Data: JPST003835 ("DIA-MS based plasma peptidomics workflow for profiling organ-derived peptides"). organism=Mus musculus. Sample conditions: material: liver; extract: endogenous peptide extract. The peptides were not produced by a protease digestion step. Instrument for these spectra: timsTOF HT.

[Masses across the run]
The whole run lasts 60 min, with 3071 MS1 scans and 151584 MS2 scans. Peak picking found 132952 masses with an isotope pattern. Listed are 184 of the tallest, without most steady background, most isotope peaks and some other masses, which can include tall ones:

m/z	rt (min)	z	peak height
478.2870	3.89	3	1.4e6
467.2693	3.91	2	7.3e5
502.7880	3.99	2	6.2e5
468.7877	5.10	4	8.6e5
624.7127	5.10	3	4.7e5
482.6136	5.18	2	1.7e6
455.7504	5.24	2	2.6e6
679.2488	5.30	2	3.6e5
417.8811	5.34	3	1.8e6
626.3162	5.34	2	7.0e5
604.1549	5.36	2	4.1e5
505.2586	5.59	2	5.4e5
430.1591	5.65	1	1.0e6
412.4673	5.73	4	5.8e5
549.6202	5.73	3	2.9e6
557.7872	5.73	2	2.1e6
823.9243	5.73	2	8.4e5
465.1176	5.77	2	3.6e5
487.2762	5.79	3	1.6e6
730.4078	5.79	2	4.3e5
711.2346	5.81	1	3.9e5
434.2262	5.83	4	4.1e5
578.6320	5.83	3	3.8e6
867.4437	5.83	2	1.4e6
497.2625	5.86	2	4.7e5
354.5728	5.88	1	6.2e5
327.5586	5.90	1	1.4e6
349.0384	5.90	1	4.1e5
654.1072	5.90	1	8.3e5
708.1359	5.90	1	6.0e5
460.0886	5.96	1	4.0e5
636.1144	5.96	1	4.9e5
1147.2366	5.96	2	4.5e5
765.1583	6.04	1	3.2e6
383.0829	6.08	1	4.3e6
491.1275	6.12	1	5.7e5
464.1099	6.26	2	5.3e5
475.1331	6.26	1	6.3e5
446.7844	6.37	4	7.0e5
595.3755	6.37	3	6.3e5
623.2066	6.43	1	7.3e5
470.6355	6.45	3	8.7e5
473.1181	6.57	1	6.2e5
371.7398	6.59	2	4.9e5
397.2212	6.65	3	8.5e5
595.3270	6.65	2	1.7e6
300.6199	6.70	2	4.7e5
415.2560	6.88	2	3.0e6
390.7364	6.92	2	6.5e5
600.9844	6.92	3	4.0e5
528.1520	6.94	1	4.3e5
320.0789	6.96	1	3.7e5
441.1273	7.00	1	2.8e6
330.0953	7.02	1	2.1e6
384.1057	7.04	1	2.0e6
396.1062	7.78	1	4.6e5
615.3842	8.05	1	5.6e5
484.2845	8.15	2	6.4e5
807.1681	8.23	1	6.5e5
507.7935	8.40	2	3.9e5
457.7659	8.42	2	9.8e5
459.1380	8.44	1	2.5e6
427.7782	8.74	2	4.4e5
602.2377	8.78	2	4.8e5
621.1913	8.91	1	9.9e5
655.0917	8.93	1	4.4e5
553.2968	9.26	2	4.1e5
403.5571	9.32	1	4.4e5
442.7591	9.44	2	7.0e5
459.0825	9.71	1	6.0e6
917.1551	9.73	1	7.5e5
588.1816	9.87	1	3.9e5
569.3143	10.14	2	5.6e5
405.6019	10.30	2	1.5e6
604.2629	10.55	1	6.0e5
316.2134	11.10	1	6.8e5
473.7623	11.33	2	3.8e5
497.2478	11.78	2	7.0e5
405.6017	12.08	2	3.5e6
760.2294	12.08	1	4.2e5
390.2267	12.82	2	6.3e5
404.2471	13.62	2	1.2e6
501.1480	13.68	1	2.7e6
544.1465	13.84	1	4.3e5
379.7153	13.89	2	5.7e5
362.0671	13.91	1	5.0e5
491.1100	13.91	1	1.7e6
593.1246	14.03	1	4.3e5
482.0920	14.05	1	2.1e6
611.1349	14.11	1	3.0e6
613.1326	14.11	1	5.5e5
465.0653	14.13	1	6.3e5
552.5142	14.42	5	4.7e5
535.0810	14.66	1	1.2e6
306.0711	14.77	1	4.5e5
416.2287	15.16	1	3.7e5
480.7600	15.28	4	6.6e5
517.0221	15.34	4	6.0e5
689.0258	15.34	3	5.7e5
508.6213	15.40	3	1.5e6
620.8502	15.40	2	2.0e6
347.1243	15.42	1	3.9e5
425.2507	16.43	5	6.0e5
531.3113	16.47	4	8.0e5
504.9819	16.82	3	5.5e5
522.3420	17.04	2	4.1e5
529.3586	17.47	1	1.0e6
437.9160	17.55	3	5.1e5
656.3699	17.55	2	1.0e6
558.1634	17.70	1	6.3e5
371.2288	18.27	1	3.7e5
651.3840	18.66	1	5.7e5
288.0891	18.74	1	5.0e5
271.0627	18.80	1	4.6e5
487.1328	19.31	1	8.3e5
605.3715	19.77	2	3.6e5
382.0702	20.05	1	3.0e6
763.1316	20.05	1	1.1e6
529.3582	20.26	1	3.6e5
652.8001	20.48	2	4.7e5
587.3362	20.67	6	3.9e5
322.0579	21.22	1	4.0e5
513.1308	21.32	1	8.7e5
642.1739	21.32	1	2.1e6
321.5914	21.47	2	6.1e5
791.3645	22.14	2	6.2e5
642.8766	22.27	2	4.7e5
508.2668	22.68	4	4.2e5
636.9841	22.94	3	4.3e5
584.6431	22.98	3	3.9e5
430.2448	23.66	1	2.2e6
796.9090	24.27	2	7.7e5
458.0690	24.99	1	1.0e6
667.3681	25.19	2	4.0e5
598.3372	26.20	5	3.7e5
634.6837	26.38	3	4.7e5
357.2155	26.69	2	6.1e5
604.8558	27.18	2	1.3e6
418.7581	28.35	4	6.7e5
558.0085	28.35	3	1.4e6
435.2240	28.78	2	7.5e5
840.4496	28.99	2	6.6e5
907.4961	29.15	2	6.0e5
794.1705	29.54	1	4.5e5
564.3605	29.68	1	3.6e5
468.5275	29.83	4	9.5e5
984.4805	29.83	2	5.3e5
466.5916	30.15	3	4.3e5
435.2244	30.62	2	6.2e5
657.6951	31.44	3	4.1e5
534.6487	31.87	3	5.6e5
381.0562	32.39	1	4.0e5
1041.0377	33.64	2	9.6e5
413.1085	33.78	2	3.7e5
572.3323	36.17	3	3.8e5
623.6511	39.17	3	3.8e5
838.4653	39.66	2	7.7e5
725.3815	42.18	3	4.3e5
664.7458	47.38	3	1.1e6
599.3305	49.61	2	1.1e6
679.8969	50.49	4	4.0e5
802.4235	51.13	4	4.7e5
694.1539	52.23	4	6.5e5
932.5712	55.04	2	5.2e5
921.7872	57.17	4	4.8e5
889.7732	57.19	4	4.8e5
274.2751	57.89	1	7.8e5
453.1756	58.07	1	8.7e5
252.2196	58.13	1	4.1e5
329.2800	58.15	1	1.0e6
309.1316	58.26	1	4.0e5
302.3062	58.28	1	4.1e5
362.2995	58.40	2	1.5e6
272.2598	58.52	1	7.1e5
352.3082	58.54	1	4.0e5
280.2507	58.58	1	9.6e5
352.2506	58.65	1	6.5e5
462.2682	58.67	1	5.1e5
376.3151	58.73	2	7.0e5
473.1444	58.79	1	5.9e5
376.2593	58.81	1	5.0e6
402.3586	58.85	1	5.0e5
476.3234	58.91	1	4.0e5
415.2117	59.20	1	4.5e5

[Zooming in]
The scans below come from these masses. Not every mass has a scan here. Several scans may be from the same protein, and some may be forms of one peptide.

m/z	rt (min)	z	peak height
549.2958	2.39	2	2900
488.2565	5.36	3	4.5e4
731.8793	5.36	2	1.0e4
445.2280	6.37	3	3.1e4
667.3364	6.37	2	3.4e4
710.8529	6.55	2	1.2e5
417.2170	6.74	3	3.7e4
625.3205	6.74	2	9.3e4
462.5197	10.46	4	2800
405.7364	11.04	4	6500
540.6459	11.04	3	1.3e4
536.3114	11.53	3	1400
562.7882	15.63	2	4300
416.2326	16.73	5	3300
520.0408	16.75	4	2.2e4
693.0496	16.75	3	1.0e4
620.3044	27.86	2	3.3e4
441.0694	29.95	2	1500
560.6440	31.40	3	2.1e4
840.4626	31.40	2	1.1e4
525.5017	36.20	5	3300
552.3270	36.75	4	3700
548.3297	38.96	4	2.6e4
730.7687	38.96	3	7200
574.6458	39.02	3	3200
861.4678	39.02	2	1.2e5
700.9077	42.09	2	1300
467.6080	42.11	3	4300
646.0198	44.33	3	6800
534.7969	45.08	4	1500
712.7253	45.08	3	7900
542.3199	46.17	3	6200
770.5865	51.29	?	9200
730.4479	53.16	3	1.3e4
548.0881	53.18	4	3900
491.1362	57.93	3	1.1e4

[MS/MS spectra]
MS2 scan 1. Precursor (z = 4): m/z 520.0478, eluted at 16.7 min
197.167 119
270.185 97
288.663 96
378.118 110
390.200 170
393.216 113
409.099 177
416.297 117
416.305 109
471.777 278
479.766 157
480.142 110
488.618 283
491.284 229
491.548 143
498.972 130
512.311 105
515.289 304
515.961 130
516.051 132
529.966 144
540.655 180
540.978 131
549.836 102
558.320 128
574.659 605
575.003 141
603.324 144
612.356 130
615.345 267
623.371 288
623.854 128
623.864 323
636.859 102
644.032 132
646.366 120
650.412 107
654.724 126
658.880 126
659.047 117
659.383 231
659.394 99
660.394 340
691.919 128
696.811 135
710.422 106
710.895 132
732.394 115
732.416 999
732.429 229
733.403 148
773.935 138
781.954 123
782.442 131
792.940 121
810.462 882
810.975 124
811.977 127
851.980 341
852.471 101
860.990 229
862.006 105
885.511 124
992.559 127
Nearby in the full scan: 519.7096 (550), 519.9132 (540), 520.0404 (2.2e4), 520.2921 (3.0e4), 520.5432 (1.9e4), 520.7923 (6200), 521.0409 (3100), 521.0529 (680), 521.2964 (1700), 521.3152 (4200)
Assignments:
- y3, 416.297
- y5, 650.412
- y9, 992.559
- y11++, 623.371
- y12++, 658.880
- y13++, 732.416
- y13+++, 488.618
- y14++, 781.954
- y15++, 810.462
- y16++, 860.990
- y18+++, 654.724
- b5, 515.289
- y16-H2O++, 851.980
- y16-NH3++, 852.471
First choice: DKLTGVFAPRPSTGPHKLR
Assignment confidence: 99%
From: Small ribosomal subunit protein eS4 (Rps4x, P62702)

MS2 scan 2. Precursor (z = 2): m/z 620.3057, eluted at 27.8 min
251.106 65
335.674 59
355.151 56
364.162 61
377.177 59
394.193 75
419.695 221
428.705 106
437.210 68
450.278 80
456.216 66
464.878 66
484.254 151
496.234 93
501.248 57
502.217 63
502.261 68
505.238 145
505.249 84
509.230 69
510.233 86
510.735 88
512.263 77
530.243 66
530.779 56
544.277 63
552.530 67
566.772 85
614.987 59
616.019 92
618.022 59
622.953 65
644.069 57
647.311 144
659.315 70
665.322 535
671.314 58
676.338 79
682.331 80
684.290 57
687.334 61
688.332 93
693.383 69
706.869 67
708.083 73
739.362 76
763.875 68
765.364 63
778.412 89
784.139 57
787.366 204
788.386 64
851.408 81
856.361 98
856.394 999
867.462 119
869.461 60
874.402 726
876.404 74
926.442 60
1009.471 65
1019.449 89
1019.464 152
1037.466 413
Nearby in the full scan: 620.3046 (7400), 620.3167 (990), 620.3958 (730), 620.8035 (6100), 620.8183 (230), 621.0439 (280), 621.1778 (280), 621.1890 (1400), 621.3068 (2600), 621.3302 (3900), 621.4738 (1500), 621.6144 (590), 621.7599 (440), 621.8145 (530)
Assignments:
- y7, 739.362
- y8, 867.462
- b4, 501.248
- b6, 659.315
- b7, 787.366
- b7++, 394.193
- b8, 874.402
- b9, 1037.466
- b8-H2O, 856.394
- b8-H2O++, 428.705
- b9-H2O, 1019.464
- b9-H2O++, 510.233
- b9-NH3++, 510.735
- b10-H2O++, 566.772
- a9, 1009.471
First choice: [Acetyl]-GSWKTGQSYLA
Assignment confidence: 99%
From: Peroxisomal trans-2-enoyl-CoA reductase (Pecr, Q99MZ7)

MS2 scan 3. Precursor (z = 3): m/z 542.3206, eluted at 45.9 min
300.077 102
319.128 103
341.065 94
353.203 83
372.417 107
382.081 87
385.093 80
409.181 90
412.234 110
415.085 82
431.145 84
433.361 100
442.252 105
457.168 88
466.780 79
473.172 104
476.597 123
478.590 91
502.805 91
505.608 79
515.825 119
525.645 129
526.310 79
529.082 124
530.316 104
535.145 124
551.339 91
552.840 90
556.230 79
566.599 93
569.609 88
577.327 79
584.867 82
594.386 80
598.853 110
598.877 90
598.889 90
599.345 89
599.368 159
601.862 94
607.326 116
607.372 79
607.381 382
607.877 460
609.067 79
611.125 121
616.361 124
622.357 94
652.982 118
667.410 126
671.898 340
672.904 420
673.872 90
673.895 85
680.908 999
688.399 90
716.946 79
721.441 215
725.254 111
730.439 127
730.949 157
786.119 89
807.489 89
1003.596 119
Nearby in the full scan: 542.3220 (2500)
Assignments:
- y5, 622.357
- b9, 1003.596
- b11++, 607.372
- b12++, 680.908
- b13++, 730.439
- b11-NH3++, 598.853
- b12-H2O++, 671.898
- b13-H2O++, 721.441
First choice: QAKKHPSLIPLFVF
Assignment confidence: 90%
From: Cytochrome c oxidase subunit NDUFA4 (Ndufa4, Q62425)

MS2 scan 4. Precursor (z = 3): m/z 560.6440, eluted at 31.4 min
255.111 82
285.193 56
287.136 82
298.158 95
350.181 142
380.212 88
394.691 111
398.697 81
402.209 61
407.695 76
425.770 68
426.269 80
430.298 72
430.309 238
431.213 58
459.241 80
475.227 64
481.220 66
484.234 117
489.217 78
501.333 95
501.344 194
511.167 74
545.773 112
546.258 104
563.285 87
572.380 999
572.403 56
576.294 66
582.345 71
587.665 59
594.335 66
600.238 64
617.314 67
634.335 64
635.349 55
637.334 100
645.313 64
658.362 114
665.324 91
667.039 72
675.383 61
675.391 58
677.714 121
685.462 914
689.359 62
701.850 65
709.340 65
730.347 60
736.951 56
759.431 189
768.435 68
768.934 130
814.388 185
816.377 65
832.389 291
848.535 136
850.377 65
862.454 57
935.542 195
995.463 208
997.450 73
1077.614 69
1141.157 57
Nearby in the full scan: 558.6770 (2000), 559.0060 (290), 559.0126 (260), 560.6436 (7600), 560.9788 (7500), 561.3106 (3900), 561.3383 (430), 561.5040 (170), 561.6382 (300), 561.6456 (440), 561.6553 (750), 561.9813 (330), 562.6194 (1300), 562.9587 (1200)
Assignments:
- y4, 430.298
- y5, 501.344
- y6, 572.380
- y7, 685.462
- y8, 848.535
- y9, 935.542
- y13++, 675.391
- y14++, 768.435
- b4, 459.241
- b6, 617.314
- b8, 832.389
- b9, 995.463
- y14-H2O++, 759.431
- b8-H2O, 814.388
- b8-H2O++, 407.695
- b10-H2O++, 545.773
- b10-NH3++, 546.258
- b13-H2O++, 645.313
- b14-H2O++, 701.850
- internal TGQ, 287.136
First choice: GSWKTGQSYLAAGLLK
Assignment confidence: 99%
From: Peroxisomal trans-2-enoyl-CoA reductase (Pecr, Q99MZ7)

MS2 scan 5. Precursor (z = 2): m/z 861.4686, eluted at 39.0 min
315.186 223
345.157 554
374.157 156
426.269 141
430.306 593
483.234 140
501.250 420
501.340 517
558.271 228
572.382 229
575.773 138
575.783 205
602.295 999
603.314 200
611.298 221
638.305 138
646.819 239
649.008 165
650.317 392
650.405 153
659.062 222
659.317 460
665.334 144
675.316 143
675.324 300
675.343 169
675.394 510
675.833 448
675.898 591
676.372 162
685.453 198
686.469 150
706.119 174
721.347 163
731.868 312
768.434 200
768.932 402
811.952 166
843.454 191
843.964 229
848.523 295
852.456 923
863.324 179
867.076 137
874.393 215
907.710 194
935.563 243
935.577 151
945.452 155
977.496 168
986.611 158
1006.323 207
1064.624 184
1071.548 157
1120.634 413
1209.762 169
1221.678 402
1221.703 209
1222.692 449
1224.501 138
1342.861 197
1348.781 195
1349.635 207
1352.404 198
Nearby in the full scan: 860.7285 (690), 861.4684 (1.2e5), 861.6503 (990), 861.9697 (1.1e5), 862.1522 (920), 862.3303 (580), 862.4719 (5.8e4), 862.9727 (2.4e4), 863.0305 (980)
Compared with scan 4, the neutral mass is about 42.01 Da heavier. Shared peaks include scan 4's y4, y5, y6, y7, y8, y9, y13++ and y14++. Shifted by that mass: scan 4's b4 to 501.250, b6 to 659.317, b8 to 874.393.
Assignments:
- y4, 430.306
- y5, 501.340
- y6, 572.382
- y7, 685.453
- y8, 848.523
- y9, 935.563
- y11, 1120.634
- y12, 1221.678
- y13++, 675.394
- y14++, 768.434
- y15++, 811.952
- b4, 501.250
- b5, 602.295
- b6, 659.317
- b8, 874.393
- b10++, 575.783
- b11++, 611.298
- b12++, 646.819
- b13, 1349.635
- b13++, 675.324
- b14++, 731.868
- b4-H2O, 483.234
- b12-NH3++, 638.305
- a3, 345.157
- precursor-H2O++, 852.456
- y13++ M+1, 675.898
- y12 M+1, 1222.692
First choice: [Acetyl]-GSWKTGQSYLAAGLLK
Assignment confidence: 99%
From: Peroxisomal trans-2-enoyl-CoA reductase (Pecr, Q99MZ7)

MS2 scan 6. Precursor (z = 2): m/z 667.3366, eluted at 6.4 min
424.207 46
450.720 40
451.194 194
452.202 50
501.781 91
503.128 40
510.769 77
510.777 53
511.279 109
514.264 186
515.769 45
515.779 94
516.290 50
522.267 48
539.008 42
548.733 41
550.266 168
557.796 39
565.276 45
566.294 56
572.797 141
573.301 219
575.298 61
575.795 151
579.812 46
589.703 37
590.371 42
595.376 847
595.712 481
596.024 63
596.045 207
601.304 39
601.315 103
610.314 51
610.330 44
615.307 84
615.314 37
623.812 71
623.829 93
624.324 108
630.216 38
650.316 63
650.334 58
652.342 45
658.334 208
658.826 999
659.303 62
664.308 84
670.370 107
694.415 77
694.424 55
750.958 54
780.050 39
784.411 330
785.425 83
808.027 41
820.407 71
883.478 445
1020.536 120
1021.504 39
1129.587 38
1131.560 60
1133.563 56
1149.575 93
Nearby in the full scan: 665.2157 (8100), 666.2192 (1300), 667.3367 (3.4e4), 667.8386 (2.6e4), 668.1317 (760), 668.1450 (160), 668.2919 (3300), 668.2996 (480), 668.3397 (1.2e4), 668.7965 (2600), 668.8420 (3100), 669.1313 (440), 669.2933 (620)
Assignments:
- y5, 514.264
- y6, 670.370
- y7, 784.411
- y8, 883.478
- y9, 1020.536
- y9++, 510.769
- y10, 1149.575
- y10++, 575.298
- y11++, 623.812
- b4, 451.194
- b5, 550.266
- b6, 664.308
- b7, 820.407
- b9++, 515.779
- b10++, 572.797
- b11++, 601.304
- y10-H2O, 1131.560
- y10-H2O++, 566.294
- y11-NH3++, 615.307
- b8-NH3++, 450.720
- a5, 522.267
- precursor-H2O++, 658.334
- precursor-NH3++, 658.826
First choice: SPEHVNRPINGN
Assignment confidence: 99%
From: Glutathione S-transferase P 1 (Gstp1, P19157) (or a close relative)

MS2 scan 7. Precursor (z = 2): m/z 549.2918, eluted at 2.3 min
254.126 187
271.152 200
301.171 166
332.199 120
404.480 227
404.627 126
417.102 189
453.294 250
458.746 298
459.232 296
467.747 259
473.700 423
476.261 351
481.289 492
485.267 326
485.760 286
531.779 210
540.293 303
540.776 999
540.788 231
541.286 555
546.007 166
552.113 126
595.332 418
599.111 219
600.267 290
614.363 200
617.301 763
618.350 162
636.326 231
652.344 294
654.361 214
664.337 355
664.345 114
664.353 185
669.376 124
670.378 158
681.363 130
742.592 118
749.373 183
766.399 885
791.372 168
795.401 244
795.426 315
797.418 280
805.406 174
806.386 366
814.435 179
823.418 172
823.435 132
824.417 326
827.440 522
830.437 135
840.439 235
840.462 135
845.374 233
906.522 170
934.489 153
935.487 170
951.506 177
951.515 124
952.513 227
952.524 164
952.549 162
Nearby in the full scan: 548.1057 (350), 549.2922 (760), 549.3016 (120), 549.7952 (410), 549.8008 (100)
Assignments:
- y6, 617.301
- y8, 827.440
- b2, 271.152
- b4, 481.289
- b5, 595.332
- b7, 766.399
- b8, 823.418
- b9, 951.515
- b9++, 476.261
- b2-NH3, 254.126
- b7-NH3, 749.373
- b8-H2O, 805.406
- b8-NH3, 806.386
- b9-NH3, 934.489
- b9-NH3++, 467.747
- a4, 453.294
- a8, 795.426
- precursor-H2O++, 540.293
- precursor-NH3++, 540.776
- b9-NH3 M+1, 935.487
First choice: NRPINGNGKQ
Assignment confidence: 99%
From: Glutathione S-transferase P 1 (Gstp1, P19157) (or a close relative)

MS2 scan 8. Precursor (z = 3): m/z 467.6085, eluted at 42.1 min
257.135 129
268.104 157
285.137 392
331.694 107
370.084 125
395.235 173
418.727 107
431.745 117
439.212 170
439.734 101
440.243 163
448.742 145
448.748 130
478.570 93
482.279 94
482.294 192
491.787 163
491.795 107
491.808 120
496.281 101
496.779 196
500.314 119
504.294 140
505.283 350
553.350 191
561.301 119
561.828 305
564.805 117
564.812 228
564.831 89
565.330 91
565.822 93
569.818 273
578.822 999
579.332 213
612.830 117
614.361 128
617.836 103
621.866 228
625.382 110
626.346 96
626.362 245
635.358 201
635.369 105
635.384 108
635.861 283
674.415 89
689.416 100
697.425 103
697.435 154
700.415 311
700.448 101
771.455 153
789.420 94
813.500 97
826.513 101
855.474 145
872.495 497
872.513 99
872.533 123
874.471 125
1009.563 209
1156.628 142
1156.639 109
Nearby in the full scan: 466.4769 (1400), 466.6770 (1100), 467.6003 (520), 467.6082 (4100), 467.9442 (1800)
Assignments:
- b2, 285.137
- b8++, 448.742
- b9, 1009.563
- b9++, 505.283
- b10, 1156.628
- b10++, 578.822
- b11++, 635.358
- b4-H2O, 439.212
- b8-H2O++, 439.734
- b9-H2O++, 496.281
- b10-H2O++, 569.818
- b11-H2O++, 626.346
- a2, 257.135
- internal RSLF, 504.294
- internal PVRSL, 553.350
- internal PVRSLF, 700.415
- b11++ M+1, 635.861
First choice: FHTAPVRSLFLL
Assignment confidence: 90%
From: Phosphatidylserine decarboxylase proenzyme, mitochondrial (Pisd, Q8BSF4)

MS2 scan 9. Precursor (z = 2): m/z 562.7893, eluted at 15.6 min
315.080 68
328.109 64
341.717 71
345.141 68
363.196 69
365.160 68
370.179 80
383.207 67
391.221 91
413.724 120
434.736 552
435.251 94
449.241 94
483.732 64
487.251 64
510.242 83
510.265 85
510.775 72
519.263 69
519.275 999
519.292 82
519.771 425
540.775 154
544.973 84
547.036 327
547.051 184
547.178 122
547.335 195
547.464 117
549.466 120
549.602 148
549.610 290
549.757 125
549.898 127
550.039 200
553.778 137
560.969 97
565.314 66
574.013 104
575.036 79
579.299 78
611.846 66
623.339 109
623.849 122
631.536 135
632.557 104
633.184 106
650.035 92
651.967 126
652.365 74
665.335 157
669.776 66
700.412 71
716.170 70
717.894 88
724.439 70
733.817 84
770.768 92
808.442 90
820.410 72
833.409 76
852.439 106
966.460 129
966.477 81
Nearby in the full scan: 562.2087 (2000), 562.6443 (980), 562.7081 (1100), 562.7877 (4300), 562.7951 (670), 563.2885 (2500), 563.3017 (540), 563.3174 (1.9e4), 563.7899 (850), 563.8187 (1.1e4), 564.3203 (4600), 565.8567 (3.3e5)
Assignments: no assignments
First choice: unassigned

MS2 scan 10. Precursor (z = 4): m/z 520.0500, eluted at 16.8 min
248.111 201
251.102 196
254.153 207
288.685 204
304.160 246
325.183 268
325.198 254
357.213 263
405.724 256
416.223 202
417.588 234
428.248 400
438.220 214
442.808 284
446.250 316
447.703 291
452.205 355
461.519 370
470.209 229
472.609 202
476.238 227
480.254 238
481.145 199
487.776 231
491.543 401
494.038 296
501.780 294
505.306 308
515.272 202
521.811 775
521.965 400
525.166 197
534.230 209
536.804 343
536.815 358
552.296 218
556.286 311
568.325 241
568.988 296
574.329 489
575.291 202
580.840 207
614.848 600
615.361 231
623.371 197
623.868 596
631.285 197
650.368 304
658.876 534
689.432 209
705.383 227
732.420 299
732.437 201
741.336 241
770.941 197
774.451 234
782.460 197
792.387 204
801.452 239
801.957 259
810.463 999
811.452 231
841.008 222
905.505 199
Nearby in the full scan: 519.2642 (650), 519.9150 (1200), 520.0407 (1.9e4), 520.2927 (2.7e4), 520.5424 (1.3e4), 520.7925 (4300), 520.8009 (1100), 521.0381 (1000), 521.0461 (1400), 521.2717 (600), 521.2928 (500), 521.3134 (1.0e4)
Same precursor as scan 1 and at about the same time. Shared peaks include scan 1's y11++, y12++, y13++ and y15++.
Assignments:
- y11++, 623.371
- y12++, 658.876
- y13++, 732.420
- y15++, 810.463
- y16+++, 574.329
- b3, 357.213
- y9-H2O++, 487.776
- y11-NH3++, 614.848
- y12-NH3++, 650.368
- y15-H2O++, 801.452
- y15-NH3++, 801.957
- b14-H2O++, 705.383
- internal APR, 325.198
First choice: DKLTGVFAPRPSTGPHKLR
Assignment confidence: 90%
From: Small ribosomal subunit protein eS4 (Rps4x, P62702)

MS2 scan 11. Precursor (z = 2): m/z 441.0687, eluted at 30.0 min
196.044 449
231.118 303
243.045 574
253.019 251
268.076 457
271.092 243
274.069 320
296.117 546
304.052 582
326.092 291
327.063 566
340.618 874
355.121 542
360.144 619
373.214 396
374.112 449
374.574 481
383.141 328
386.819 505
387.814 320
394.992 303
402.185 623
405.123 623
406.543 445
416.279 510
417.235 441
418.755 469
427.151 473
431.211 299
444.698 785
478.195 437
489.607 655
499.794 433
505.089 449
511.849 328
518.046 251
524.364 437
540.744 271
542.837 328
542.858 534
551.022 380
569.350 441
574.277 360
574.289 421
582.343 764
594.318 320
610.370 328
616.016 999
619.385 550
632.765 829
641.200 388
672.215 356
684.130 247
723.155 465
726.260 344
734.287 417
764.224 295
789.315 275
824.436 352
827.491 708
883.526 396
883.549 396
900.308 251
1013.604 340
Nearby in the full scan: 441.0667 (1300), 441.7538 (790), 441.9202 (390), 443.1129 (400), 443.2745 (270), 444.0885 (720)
Assignments: no assignments
First choice: no peptide assigned

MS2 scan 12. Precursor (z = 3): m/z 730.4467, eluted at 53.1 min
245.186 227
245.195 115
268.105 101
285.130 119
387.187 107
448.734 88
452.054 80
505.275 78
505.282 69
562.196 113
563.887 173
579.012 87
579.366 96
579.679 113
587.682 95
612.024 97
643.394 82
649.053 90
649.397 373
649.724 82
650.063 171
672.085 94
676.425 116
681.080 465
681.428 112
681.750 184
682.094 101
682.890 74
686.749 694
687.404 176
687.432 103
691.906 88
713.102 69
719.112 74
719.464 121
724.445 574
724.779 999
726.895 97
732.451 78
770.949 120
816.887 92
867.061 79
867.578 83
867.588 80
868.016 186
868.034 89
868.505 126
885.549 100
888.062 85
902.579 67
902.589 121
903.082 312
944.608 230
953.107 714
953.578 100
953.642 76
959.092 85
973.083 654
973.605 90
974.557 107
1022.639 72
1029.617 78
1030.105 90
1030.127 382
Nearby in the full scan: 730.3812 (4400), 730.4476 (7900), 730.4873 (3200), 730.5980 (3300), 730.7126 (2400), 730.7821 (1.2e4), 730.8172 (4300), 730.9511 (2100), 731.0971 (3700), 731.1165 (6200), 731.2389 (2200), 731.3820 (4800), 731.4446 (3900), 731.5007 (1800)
Relative to scan 8, the neutral mass is about 788.51 Da heavier. Recurring here: scan 8's b2, b8++ and b9++. Moved by the same mass, divided by the ion's charge: that scan's b10++ to 973.083 (b17++ here), b11++ to 1029.617 (b18++ here).
Assignments:
- y2, 245.186
- y15++, 867.061
- y16++, 902.579
- y17++, 953.107
- y18+++, 681.428
- b2, 285.130
- b8++, 448.734
- b9++, 505.282
- b12++, 691.906
- b15++, 868.016
- b17++, 973.083
- b18++, 1029.617
- y17-NH3++, 944.608
- b12-H2O++, 682.890
- precursor-H2O+++, 724.445
- precursor-NH3+++, 724.779
First choice: FHTAPVRSLFLLRPVPILL
Assignment confidence: 99%
From: Phosphatidylserine decarboxylase proenzyme, mitochondrial (Pisd, Q8BSF4)

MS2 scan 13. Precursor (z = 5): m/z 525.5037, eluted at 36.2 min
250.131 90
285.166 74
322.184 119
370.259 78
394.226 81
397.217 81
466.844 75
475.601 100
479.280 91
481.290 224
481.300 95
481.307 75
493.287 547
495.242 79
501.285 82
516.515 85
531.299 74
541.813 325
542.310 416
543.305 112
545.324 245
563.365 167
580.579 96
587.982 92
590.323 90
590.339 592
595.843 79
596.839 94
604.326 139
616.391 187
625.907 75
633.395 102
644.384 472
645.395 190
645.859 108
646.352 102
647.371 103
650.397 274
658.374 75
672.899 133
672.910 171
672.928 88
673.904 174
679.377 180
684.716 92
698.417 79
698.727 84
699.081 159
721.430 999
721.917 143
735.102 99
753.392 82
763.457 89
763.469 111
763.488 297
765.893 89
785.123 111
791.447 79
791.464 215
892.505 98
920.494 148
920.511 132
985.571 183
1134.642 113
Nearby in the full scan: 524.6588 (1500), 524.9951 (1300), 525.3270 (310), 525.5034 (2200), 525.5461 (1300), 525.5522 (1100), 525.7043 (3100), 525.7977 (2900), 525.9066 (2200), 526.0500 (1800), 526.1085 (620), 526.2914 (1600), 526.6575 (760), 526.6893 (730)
Assignments:
- y2, 322.184
- y4, 563.365
- y5, 650.397
- y6, 763.488
- y9, 1134.642
- y11++, 672.899
- y12++, 721.430
- y12+++, 481.290
- y17+++, 698.417
- internal LMQK, 501.285
- internal PPINEK, 679.377
First choice: SALMQKFTFKPPINEKLSLKFR
Assignment confidence: 90%
From: Cytochrome P450 2J5 (Cyp2j5, O54749)
Further peaks fit a co-eluting peptide: AGRIFVFEPPPGVKANMLR/4 at m/z 525.55, with b3 285.166, y5 604.326, b6 644.384, b8 920.494

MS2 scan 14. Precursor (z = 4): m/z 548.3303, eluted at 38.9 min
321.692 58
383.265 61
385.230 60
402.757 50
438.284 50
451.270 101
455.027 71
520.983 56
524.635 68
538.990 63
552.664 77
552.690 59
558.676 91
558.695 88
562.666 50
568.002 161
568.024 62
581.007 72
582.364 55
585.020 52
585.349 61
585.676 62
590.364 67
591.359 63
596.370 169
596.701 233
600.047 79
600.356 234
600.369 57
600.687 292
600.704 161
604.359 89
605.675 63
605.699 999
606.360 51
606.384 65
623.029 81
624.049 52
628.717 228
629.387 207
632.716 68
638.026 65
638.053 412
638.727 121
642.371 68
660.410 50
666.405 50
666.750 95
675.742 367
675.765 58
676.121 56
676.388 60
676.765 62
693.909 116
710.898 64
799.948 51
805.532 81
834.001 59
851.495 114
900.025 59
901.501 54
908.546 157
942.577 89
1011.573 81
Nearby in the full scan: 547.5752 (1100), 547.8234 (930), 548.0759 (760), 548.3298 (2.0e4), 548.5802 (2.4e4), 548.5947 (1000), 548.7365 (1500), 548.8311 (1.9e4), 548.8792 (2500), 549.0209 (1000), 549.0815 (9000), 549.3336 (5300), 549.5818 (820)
Assignments:
- y10++, 590.364
- b5, 642.371
- b5++, 321.692
- b9, 1011.573
- b15++, 851.495
- b15+++, 568.002
- b16+++, 605.699
- b17+++, 638.053
- b18+++, 675.742
- b12-H2O++, 693.909
First choice: MLRQILGQAKKHPSLIPLF
Assignment confidence: 90%
From: Cytochrome c oxidase subunit NDUFA4 (Ndufa4, Q62425)

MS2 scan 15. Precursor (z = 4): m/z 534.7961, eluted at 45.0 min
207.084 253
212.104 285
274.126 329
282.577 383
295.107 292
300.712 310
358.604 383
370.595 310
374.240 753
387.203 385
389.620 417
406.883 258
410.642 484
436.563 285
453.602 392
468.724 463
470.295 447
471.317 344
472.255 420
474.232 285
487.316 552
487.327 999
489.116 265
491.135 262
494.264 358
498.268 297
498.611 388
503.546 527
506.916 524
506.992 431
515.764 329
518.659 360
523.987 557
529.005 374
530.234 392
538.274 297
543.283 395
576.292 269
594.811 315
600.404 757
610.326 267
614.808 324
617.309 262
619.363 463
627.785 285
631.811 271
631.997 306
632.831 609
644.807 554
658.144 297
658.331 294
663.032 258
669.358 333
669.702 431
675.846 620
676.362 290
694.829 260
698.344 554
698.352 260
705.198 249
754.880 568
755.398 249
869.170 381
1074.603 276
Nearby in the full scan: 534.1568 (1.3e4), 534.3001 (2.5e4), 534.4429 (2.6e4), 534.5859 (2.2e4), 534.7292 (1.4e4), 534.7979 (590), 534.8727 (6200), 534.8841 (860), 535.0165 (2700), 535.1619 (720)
Assignments:
- y3, 374.240
- y4, 487.327
- y5, 600.404
- y5++, 300.712
- b5, 617.309
- b8++, 494.264
- b11++, 675.846
- y4-NH3, 470.295
First choice: LSERMKNQYLSWLIKNL
Assignment confidence: 90%
From: Arylacetamide deacetylase (Aadac, Q99PG0)

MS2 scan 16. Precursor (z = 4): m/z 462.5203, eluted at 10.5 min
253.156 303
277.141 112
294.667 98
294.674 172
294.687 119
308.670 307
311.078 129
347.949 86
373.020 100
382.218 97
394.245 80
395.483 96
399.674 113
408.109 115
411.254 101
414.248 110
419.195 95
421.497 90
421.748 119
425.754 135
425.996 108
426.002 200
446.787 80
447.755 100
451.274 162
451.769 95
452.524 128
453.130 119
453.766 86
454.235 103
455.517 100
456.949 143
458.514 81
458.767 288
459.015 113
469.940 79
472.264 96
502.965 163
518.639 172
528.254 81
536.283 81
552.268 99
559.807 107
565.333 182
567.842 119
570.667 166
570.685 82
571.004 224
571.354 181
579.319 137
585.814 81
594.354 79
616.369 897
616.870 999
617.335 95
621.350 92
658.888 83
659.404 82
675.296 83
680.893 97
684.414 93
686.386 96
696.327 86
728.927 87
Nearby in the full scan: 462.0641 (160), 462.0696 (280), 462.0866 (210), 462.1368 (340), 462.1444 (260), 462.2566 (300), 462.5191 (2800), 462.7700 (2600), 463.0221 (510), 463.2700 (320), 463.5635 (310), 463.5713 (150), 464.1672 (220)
Assignments:
- y5, 579.319
- y10++, 567.842
- y11++, 616.369
- y11+++, 411.254
- y13++, 728.927
- y14+++, 518.639
- y15+++, 570.667
- b5++, 308.670
- b12++, 684.414
- b2-NH3, 277.141
- internal GRTV, 414.248
- y15+++ M+1, 571.004
- y11++ M+1, 616.870
First choice: HRPPQPLKGRTVRASF
Assignment confidence: 90%
From: Carbonic anhydrase 1 (Ca1, P13634)

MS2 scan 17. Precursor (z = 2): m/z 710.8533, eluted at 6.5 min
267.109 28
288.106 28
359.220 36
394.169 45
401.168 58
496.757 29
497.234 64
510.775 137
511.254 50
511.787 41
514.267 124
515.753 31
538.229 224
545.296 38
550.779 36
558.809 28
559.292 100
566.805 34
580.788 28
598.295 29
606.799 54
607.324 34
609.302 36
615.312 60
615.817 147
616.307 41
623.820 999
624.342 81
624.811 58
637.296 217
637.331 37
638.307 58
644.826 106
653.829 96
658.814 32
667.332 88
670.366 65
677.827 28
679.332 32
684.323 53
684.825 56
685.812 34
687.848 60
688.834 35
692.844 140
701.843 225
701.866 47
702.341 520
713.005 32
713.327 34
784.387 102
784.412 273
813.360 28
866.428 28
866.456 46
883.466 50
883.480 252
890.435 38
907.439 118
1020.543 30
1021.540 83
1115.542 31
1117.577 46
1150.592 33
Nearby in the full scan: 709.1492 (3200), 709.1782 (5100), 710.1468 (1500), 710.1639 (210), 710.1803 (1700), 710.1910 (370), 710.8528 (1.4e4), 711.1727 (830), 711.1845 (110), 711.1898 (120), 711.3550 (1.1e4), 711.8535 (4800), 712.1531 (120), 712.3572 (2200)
Against scan 6, the neutral mass is about 87.03 Da heavier. Shared peaks include that scan's y5, y6, y7, y8, y9, y9++ and y11++. Shifted by that mass, divided by the ion's charge: scan 6's b4 to 538.229 (b5 here), b5 to 637.296 (b6 here), b7 to 907.439 (b8 here), b9++ to 559.292 (b10++ here), b10++ to 616.307 (b11++ here).
Assignments:
- y5, 514.267
- y6, 670.366
- y7, 784.412
- y8, 883.480
- y9, 1020.543
- y9++, 510.775
- y11++, 623.820
- y12++, 667.332
- b4, 401.168
- b5, 538.229
- b6, 637.296
- b8, 907.439
- b10, 1117.577
- b10++, 559.292
- b11++, 616.307
- b12++, 644.826
- y5-NH3, 497.234
- y8-NH3, 866.456
- y11-NH3++, 615.312
- y12-NH3++, 658.814
- b10-NH3++, 550.779
- a6, 609.302
- precursor-H2O++, 701.843
- precursor-NH3++, 702.341
- internal EH, 267.109
First choice: SSPEHVNRPINGN
Assignment confidence: 99%
From: Glutathione S-transferase P 1 (Gstp1, P19157) (or a close relative)

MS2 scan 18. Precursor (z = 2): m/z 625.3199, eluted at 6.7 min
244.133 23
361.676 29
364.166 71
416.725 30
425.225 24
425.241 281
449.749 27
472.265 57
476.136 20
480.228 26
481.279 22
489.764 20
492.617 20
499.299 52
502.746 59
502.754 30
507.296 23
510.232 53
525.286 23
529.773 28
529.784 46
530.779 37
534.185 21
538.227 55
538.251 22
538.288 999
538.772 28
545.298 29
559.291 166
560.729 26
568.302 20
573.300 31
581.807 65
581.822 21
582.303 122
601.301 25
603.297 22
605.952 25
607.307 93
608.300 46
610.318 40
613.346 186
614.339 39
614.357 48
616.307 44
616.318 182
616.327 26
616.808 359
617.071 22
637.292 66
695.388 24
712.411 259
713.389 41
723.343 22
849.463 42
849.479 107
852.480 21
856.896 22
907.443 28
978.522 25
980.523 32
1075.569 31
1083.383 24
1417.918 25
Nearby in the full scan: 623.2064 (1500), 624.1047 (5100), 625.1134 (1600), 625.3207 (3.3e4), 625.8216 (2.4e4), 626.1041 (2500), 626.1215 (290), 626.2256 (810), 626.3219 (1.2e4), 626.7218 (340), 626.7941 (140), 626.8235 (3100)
Against scan 17, the neutral mass is about 171.07 Da lighter. Recurring here: that scan's b5, b6, b8 and b10++. Shifted by that mass, divided by the ion's charge: that scan's y6 to 499.299 (y4 here), y7 to 613.346 (y5 here), y8 to 712.411 (y6 here), y9 to 849.463 (y7 here), y9++ to 425.241 (y7++ here).
Assignments:
- y4, 499.299
- y5, 613.346
- y6, 712.411
- y7, 849.463
- y7++, 425.241
- y8, 978.522
- y8++, 489.764
- y9, 1075.569
- y9++, 538.288
- y10++, 581.807
- b5, 538.227
- b6, 637.292
- b8, 907.443
- b9++, 502.746
- b10++, 559.291
- y6-NH3, 695.388
- y7-NH3++, 416.725
- y9-NH3++, 529.773
- y10-NH3++, 573.300
- a3, 244.133
- a5, 510.232
- precursor-H2O++, 616.307
- precursor-NH3++, 616.808
- internal PEH, 364.166
First choice: SSPEHVNRPIN
Assignment confidence: 99%
From: Glutathione S-transferase P 1 (Gstp1, P19157) (or a close relative)

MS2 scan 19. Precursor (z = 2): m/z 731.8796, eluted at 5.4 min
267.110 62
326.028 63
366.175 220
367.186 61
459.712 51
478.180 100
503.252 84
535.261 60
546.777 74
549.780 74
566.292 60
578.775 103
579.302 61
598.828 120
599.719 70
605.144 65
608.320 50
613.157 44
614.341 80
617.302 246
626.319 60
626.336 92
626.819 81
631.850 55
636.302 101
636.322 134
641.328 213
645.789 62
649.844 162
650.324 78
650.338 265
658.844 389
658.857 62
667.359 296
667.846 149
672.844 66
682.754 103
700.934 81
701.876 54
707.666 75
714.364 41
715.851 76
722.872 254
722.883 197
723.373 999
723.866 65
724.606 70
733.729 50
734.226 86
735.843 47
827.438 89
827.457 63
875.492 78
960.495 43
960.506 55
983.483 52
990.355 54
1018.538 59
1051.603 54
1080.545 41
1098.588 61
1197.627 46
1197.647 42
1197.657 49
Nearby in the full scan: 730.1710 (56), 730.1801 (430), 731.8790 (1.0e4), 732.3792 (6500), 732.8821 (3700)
Compared with scan 7, this peptide measures about 365.18 Da heavier. Recurring here: that scan's y6 and y8. Moved by the same mass, divided by the ion's charge: that scan's b2 to 636.322 (b5 here), b5 to 960.506 (b8 here), b9++ to 658.844 (b12++ here).
Assignments:
- y5, 503.252
- y6, 617.302
- y8, 827.438
- y11++, 598.828
- y12++, 667.359
- b2, 267.110
- b3, 366.175
- b5, 636.322
- b6++, 367.186
- b8, 960.506
- b10++, 566.292
- b12++, 658.844
- y10-NH3, 1080.545
- b12-H2O++, 649.844
- b12-NH3++, 650.338
- precursor-H2O++, 722.872
- precursor-NH3++, 723.373
First choice: EHVNRPINGNGKQ
Assignment confidence: 99%
From: Glutathione S-transferase P 1 (Gstp1, P19157) (or a close relative)

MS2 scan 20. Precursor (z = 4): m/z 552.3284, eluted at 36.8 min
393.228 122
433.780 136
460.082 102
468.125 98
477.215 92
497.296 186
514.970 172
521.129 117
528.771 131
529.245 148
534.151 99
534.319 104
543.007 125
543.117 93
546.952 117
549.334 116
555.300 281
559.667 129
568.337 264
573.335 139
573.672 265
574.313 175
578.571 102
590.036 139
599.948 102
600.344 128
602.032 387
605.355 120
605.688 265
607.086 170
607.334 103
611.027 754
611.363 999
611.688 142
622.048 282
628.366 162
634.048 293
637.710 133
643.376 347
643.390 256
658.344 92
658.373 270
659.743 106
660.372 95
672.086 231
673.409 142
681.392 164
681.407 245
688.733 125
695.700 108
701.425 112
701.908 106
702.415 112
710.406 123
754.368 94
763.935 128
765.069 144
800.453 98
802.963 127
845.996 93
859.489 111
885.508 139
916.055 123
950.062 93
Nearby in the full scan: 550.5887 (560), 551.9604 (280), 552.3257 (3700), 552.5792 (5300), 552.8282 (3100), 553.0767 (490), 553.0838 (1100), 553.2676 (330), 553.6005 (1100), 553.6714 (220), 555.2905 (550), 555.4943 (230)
Assignments:
- b5, 658.373
- b14++, 802.963
- b15++, 859.489
- b15+++, 573.335
- b16++, 916.055
- b16+++, 611.027
- b17+++, 643.376
- y12-NH3++, 681.407
- b12-H2O++, 701.908
- b12-NH3++, 702.415
- b15+++ M+1, 573.672
- b16+++ M+1, 611.363
First choice: M[Oxidation]LRQILGQAKKHPSLIPLF
Assignment confidence: 50%
From: Cytochrome c oxidase subunit NDUFA4 (Ndufa4, Q62425), if the peptide is right

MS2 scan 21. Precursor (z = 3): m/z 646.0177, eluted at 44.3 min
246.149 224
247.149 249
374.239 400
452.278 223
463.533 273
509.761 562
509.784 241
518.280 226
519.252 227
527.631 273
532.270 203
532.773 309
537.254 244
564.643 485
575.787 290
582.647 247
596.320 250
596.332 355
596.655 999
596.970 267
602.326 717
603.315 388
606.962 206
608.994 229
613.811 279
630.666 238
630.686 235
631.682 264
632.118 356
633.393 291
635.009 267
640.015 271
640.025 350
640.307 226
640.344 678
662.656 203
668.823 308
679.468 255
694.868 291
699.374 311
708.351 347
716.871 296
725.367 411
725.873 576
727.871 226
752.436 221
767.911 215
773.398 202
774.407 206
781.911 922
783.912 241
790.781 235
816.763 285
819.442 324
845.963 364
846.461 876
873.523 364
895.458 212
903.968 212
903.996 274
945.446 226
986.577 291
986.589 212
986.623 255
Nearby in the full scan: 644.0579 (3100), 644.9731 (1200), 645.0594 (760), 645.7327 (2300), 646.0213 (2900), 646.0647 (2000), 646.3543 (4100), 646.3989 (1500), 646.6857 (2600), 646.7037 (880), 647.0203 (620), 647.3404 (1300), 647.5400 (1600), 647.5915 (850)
Assignments:
- y2, 246.149
- y3, 374.239
- y7, 873.523
- y8, 986.589
- y14++, 903.996
- b8++, 532.270
- b9++, 575.787
- b10++, 668.823
- b11++, 725.367
- b12++, 781.911
- b13++, 845.963
- b12-NH3++, 773.398
- precursor-H2O+++, 640.015
- precursor-NH3+++, 640.344
- internal NQYL, 519.252
- b11++ M+1, 725.873
First choice: ERMKNQYLSWLIKNL
Assignment confidence: 99%
From: Arylacetamide deacetylase (Aadac, Q99PG0)

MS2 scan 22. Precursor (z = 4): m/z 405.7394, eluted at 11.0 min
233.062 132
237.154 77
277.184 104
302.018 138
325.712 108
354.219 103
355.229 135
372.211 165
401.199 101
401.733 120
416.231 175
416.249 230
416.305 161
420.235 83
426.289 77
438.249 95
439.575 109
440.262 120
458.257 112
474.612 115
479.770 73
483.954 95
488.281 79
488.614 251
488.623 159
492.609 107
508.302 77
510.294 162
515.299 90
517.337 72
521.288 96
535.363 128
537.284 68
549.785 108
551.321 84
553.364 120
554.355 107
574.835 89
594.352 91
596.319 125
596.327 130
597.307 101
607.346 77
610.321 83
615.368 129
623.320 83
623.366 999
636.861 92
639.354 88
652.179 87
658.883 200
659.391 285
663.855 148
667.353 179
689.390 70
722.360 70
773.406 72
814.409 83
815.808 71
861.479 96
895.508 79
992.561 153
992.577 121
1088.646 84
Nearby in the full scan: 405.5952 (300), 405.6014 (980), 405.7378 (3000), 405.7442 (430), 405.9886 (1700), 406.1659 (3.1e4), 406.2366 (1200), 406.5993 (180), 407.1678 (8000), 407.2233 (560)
Against scan 1, this peptide measures about 457.23 Da lighter. The peaks in common include scan 1's y3, y9, y11++, y12++ and y13+++.
Assignments:
- y3, 416.305
- y4, 553.364
- y4++, 277.184
- y5++, 325.712
- y6++, 354.219
- y8, 895.508
- y9, 992.561
- y10++, 574.835
- y11++, 623.366
- y12++, 658.883
- y13+++, 488.614
- y9-NH3++, 488.281
- internal GPHK, 420.235
- internal PRPS, 438.249
- internal PRPSTG, 596.319
First choice: GVFAPRPSTGPHKLR
Assignment confidence: 90%
From: Small ribosomal subunit protein eS4 (Rps4x, P62702)

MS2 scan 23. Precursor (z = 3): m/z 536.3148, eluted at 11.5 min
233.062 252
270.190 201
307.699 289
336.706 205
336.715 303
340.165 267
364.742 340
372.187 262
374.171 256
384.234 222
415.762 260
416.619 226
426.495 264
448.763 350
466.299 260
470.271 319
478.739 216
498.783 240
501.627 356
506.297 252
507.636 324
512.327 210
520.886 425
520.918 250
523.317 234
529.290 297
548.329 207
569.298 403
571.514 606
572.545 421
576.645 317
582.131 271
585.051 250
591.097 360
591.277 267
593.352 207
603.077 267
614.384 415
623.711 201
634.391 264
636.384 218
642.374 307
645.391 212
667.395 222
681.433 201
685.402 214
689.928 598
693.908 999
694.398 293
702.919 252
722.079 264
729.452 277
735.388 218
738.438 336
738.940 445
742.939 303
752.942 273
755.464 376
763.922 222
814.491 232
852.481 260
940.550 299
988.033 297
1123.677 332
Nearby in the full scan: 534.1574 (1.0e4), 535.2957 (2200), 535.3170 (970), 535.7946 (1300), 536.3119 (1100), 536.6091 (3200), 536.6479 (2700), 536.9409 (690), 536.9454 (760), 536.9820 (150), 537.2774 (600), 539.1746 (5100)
Assignments:
- y3, 340.165
- y6, 667.395
- y8, 852.481
- y13++, 738.438
- b4, 529.290
- b5, 642.374
- b6, 755.464
- b8, 940.550
- b9++, 506.297
- b11++, 634.391
- b12++, 702.919
- y13-H2O++, 729.452
- b12-H2O++, 693.908
- b12-NH3++, 694.398
- b13-NH3++, 742.939
- a5, 614.384
- y13++ M+1, 738.940
First choice: MLRQILGQAKKHPS
Assignment confidence: 99%
From: Cytochrome c oxidase subunit NDUFA4 (Ndufa4, Q62425)

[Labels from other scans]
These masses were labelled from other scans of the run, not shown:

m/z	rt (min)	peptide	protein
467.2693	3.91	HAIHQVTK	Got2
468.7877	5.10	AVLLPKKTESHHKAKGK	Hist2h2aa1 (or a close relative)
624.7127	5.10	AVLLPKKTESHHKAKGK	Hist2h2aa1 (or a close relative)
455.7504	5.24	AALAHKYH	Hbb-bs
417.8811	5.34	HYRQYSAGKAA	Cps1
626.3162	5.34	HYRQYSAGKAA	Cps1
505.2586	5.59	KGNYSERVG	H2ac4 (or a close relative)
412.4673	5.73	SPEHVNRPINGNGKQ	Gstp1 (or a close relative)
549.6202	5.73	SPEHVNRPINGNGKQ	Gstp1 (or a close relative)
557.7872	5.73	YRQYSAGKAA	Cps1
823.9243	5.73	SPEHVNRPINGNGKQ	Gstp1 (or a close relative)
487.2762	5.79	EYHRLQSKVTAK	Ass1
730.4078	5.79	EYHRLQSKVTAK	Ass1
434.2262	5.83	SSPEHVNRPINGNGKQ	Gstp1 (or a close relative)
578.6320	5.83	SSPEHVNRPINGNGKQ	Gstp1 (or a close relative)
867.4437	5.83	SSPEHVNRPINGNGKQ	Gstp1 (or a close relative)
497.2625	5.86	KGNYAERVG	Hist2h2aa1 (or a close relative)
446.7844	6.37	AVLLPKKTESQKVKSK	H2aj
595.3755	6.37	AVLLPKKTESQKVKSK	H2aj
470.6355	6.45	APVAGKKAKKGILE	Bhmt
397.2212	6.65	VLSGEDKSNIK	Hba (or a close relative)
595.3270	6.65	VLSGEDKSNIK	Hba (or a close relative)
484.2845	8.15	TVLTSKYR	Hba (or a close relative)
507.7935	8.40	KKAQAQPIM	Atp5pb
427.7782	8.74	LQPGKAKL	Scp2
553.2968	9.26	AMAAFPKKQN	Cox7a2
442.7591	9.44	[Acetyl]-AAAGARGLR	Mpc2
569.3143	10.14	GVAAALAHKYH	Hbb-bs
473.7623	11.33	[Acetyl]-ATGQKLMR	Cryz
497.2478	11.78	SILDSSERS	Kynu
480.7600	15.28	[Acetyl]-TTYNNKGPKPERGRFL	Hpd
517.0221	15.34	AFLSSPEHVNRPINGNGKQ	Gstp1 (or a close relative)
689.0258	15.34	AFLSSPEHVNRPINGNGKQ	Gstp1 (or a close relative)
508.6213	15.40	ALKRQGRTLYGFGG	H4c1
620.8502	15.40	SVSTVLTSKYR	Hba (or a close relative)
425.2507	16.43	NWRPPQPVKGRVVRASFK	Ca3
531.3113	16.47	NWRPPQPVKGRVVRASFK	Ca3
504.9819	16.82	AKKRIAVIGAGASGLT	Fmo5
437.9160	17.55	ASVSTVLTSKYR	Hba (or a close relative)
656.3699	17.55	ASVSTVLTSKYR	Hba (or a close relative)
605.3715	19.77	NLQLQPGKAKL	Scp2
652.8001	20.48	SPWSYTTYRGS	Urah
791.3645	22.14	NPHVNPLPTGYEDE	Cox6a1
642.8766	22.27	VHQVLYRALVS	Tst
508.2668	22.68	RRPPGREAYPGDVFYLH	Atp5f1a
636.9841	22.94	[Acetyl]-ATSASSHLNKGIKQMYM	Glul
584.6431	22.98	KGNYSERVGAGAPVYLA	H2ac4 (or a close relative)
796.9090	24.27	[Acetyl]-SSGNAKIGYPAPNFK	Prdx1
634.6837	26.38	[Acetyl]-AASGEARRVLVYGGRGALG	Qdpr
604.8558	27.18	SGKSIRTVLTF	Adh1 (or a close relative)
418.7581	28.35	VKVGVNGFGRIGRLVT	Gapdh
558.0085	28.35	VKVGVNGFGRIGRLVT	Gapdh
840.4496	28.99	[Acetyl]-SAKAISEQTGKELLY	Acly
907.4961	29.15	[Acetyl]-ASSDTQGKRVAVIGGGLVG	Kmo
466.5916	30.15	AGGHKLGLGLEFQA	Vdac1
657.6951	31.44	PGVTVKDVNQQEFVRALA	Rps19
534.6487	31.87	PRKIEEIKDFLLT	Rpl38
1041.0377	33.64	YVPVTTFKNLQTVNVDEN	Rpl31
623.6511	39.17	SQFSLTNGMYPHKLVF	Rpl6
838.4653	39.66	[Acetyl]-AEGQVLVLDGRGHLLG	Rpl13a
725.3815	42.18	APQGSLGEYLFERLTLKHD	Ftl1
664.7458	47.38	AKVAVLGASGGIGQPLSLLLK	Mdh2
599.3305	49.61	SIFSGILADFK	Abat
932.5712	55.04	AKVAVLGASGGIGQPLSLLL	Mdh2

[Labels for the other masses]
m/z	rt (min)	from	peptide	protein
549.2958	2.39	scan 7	NRPINGNGKQ	Gstp1 (or a close relative)
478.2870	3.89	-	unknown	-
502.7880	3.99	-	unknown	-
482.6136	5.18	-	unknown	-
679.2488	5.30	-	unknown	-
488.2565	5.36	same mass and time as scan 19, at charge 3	EHVNRPINGNGKQ	Gstp1 (or a close relative)
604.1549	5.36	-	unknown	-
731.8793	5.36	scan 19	EHVNRPINGNGKQ	Gstp1 (or a close relative)
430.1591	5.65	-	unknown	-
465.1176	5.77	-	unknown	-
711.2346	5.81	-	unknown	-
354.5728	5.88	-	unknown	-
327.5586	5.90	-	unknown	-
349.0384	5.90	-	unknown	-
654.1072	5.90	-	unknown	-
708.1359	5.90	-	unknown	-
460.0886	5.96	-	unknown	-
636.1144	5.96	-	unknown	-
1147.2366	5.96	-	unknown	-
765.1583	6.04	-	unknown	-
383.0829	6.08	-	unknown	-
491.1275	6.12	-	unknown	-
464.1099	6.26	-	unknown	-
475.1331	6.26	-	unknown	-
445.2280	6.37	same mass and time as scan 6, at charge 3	SPEHVNRPINGN	Gstp1 (or a close relative)
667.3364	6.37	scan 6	SPEHVNRPINGN	Gstp1 (or a close relative)
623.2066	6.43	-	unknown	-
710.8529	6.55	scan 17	SSPEHVNRPINGN	Gstp1 (or a close relative)
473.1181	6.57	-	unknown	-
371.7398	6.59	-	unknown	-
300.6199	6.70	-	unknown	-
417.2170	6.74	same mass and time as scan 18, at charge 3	SSPEHVNRPIN	Gstp1 (or a close relative)
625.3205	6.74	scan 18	SSPEHVNRPIN	Gstp1 (or a close relative)
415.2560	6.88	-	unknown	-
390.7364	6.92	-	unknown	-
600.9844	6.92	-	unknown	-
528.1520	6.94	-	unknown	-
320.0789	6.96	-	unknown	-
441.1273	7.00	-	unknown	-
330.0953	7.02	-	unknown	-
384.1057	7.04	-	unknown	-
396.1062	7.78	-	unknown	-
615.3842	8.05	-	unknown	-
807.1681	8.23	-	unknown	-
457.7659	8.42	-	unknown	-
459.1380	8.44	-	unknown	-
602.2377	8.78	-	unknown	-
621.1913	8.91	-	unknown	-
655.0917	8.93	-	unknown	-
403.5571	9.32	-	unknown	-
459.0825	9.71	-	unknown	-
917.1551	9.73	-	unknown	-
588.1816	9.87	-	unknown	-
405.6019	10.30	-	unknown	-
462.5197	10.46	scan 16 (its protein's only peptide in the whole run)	HRPPQPLKGRTVRASF	Ca1 (rests on one peptide)
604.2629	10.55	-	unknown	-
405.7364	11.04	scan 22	GVFAPRPSTGPHKLR	Rps4x
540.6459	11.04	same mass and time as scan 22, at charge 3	GVFAPRPSTGPHKLR	Rps4x
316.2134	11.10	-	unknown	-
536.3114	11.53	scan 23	MLRQILGQAKKHPS	Ndufa4
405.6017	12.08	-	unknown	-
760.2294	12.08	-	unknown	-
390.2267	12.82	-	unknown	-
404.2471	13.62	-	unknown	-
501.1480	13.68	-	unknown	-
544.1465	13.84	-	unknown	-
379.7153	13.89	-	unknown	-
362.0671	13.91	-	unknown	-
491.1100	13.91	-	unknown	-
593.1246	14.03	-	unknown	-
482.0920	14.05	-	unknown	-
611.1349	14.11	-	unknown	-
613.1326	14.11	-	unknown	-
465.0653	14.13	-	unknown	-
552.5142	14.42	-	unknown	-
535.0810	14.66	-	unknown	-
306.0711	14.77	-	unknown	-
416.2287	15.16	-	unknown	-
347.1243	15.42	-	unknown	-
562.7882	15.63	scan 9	unknown	-
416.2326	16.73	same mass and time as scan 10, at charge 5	DKLTGVFAPRPSTGPHKLR	Rps4x
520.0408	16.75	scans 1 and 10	DKLTGVFAPRPSTGPHKLR	Rps4x
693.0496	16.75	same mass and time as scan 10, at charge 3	DKLTGVFAPRPSTGPHKLR	Rps4x
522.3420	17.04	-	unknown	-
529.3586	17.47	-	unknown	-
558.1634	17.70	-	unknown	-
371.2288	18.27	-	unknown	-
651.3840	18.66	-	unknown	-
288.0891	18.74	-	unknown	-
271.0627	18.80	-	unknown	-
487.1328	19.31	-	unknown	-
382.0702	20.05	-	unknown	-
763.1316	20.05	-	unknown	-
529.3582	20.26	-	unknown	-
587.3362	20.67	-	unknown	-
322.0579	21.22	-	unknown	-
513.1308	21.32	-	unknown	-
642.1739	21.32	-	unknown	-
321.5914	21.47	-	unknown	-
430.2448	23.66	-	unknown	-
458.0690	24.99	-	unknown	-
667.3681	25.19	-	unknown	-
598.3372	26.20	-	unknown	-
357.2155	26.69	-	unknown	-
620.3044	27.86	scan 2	[Acetyl]-GSWKTGQSYLA	Pecr
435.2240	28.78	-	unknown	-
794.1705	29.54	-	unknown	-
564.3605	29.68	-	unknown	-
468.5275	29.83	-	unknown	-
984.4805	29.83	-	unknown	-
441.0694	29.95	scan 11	unknown	-
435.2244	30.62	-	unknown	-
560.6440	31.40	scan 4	GSWKTGQSYLAAGLLK	Pecr
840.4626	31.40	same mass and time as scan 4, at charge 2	GSWKTGQSYLAAGLLK	Pecr
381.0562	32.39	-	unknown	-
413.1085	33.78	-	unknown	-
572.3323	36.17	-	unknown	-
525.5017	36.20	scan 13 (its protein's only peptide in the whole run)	SALMQKFTFKPPINEKLSLKFR	Cyp2j5 (rests on one peptide)
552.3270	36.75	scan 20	M[Oxidation]LRQILGQAKKHPSLIPLF (only a guess)	Ndufa4, if the peptide is right
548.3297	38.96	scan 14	MLRQILGQAKKHPSLIPLF	Ndufa4
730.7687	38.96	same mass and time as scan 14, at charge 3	MLRQILGQAKKHPSLIPLF	Ndufa4
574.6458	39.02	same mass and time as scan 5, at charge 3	[Acetyl]-GSWKTGQSYLAAGLLK	Pecr
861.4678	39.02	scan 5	[Acetyl]-GSWKTGQSYLAAGLLK	Pecr
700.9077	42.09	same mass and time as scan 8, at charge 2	FHTAPVRSLFLL	Pisd
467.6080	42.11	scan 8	FHTAPVRSLFLL	Pisd
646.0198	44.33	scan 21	ERMKNQYLSWLIKNL	Aadac
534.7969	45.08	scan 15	LSERMKNQYLSWLIKNL	Aadac
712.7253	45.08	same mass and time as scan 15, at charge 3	LSERMKNQYLSWLIKNL	Aadac
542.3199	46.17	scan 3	QAKKHPSLIPLFVF	Ndufa4
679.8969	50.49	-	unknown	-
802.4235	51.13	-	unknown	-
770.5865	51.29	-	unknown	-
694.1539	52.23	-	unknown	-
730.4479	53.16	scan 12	FHTAPVRSLFLLRPVPILL	Pisd
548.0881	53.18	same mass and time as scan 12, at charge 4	FHTAPVRSLFLLRPVPILL	Pisd
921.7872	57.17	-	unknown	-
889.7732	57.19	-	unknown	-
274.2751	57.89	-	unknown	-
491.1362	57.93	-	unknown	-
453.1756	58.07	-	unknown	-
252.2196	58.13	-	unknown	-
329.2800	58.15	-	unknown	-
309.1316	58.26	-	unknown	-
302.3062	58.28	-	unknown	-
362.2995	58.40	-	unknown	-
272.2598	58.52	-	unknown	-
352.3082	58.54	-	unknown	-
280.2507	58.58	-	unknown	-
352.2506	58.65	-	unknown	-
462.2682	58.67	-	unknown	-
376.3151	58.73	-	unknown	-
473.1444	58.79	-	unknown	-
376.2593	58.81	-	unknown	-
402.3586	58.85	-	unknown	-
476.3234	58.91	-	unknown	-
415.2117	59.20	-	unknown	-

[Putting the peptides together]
- Scans 1, 10 and 22: 2 peptides of Small ribosomal subunit protein eS4 (Rps4x, P62702). These scans cover residues 21-39 of its 263 residues.
- Scans 2, 4 and 5: 2 peptides of Peroxisomal trans-2-enoyl-CoA reductase (Pecr, Q99MZ7). These scans cover residues 2-17 of its 303 residues.
- Scans 3, 14 and 23: 3 peptides of Cytochrome c oxidase subunit NDUFA4 (Ndufa4, Q62425). These scans cover residues 1-21 of its 82 residues. Scan 20 may belong here too.
- Scans 6, 7, 17, 18 and 19: 5 peptides of Glutathione S-transferase P 1 (Gstp1, P19157). These scans cover residues 195-210 of its 210 residues. Each could also come from a close relative.
- Scans 8 and 12: 2 peptides of Phosphatidylserine decarboxylase proenzyme, mitochondrial (Pisd, Q8BSF4). These scans cover residues 50-68 of its 406 residues.
- Scans 15 and 21: 2 peptides of Arylacetamide deacetylase (Aadac, Q99PG0). These scans cover residues 382-398 of its 398 residues.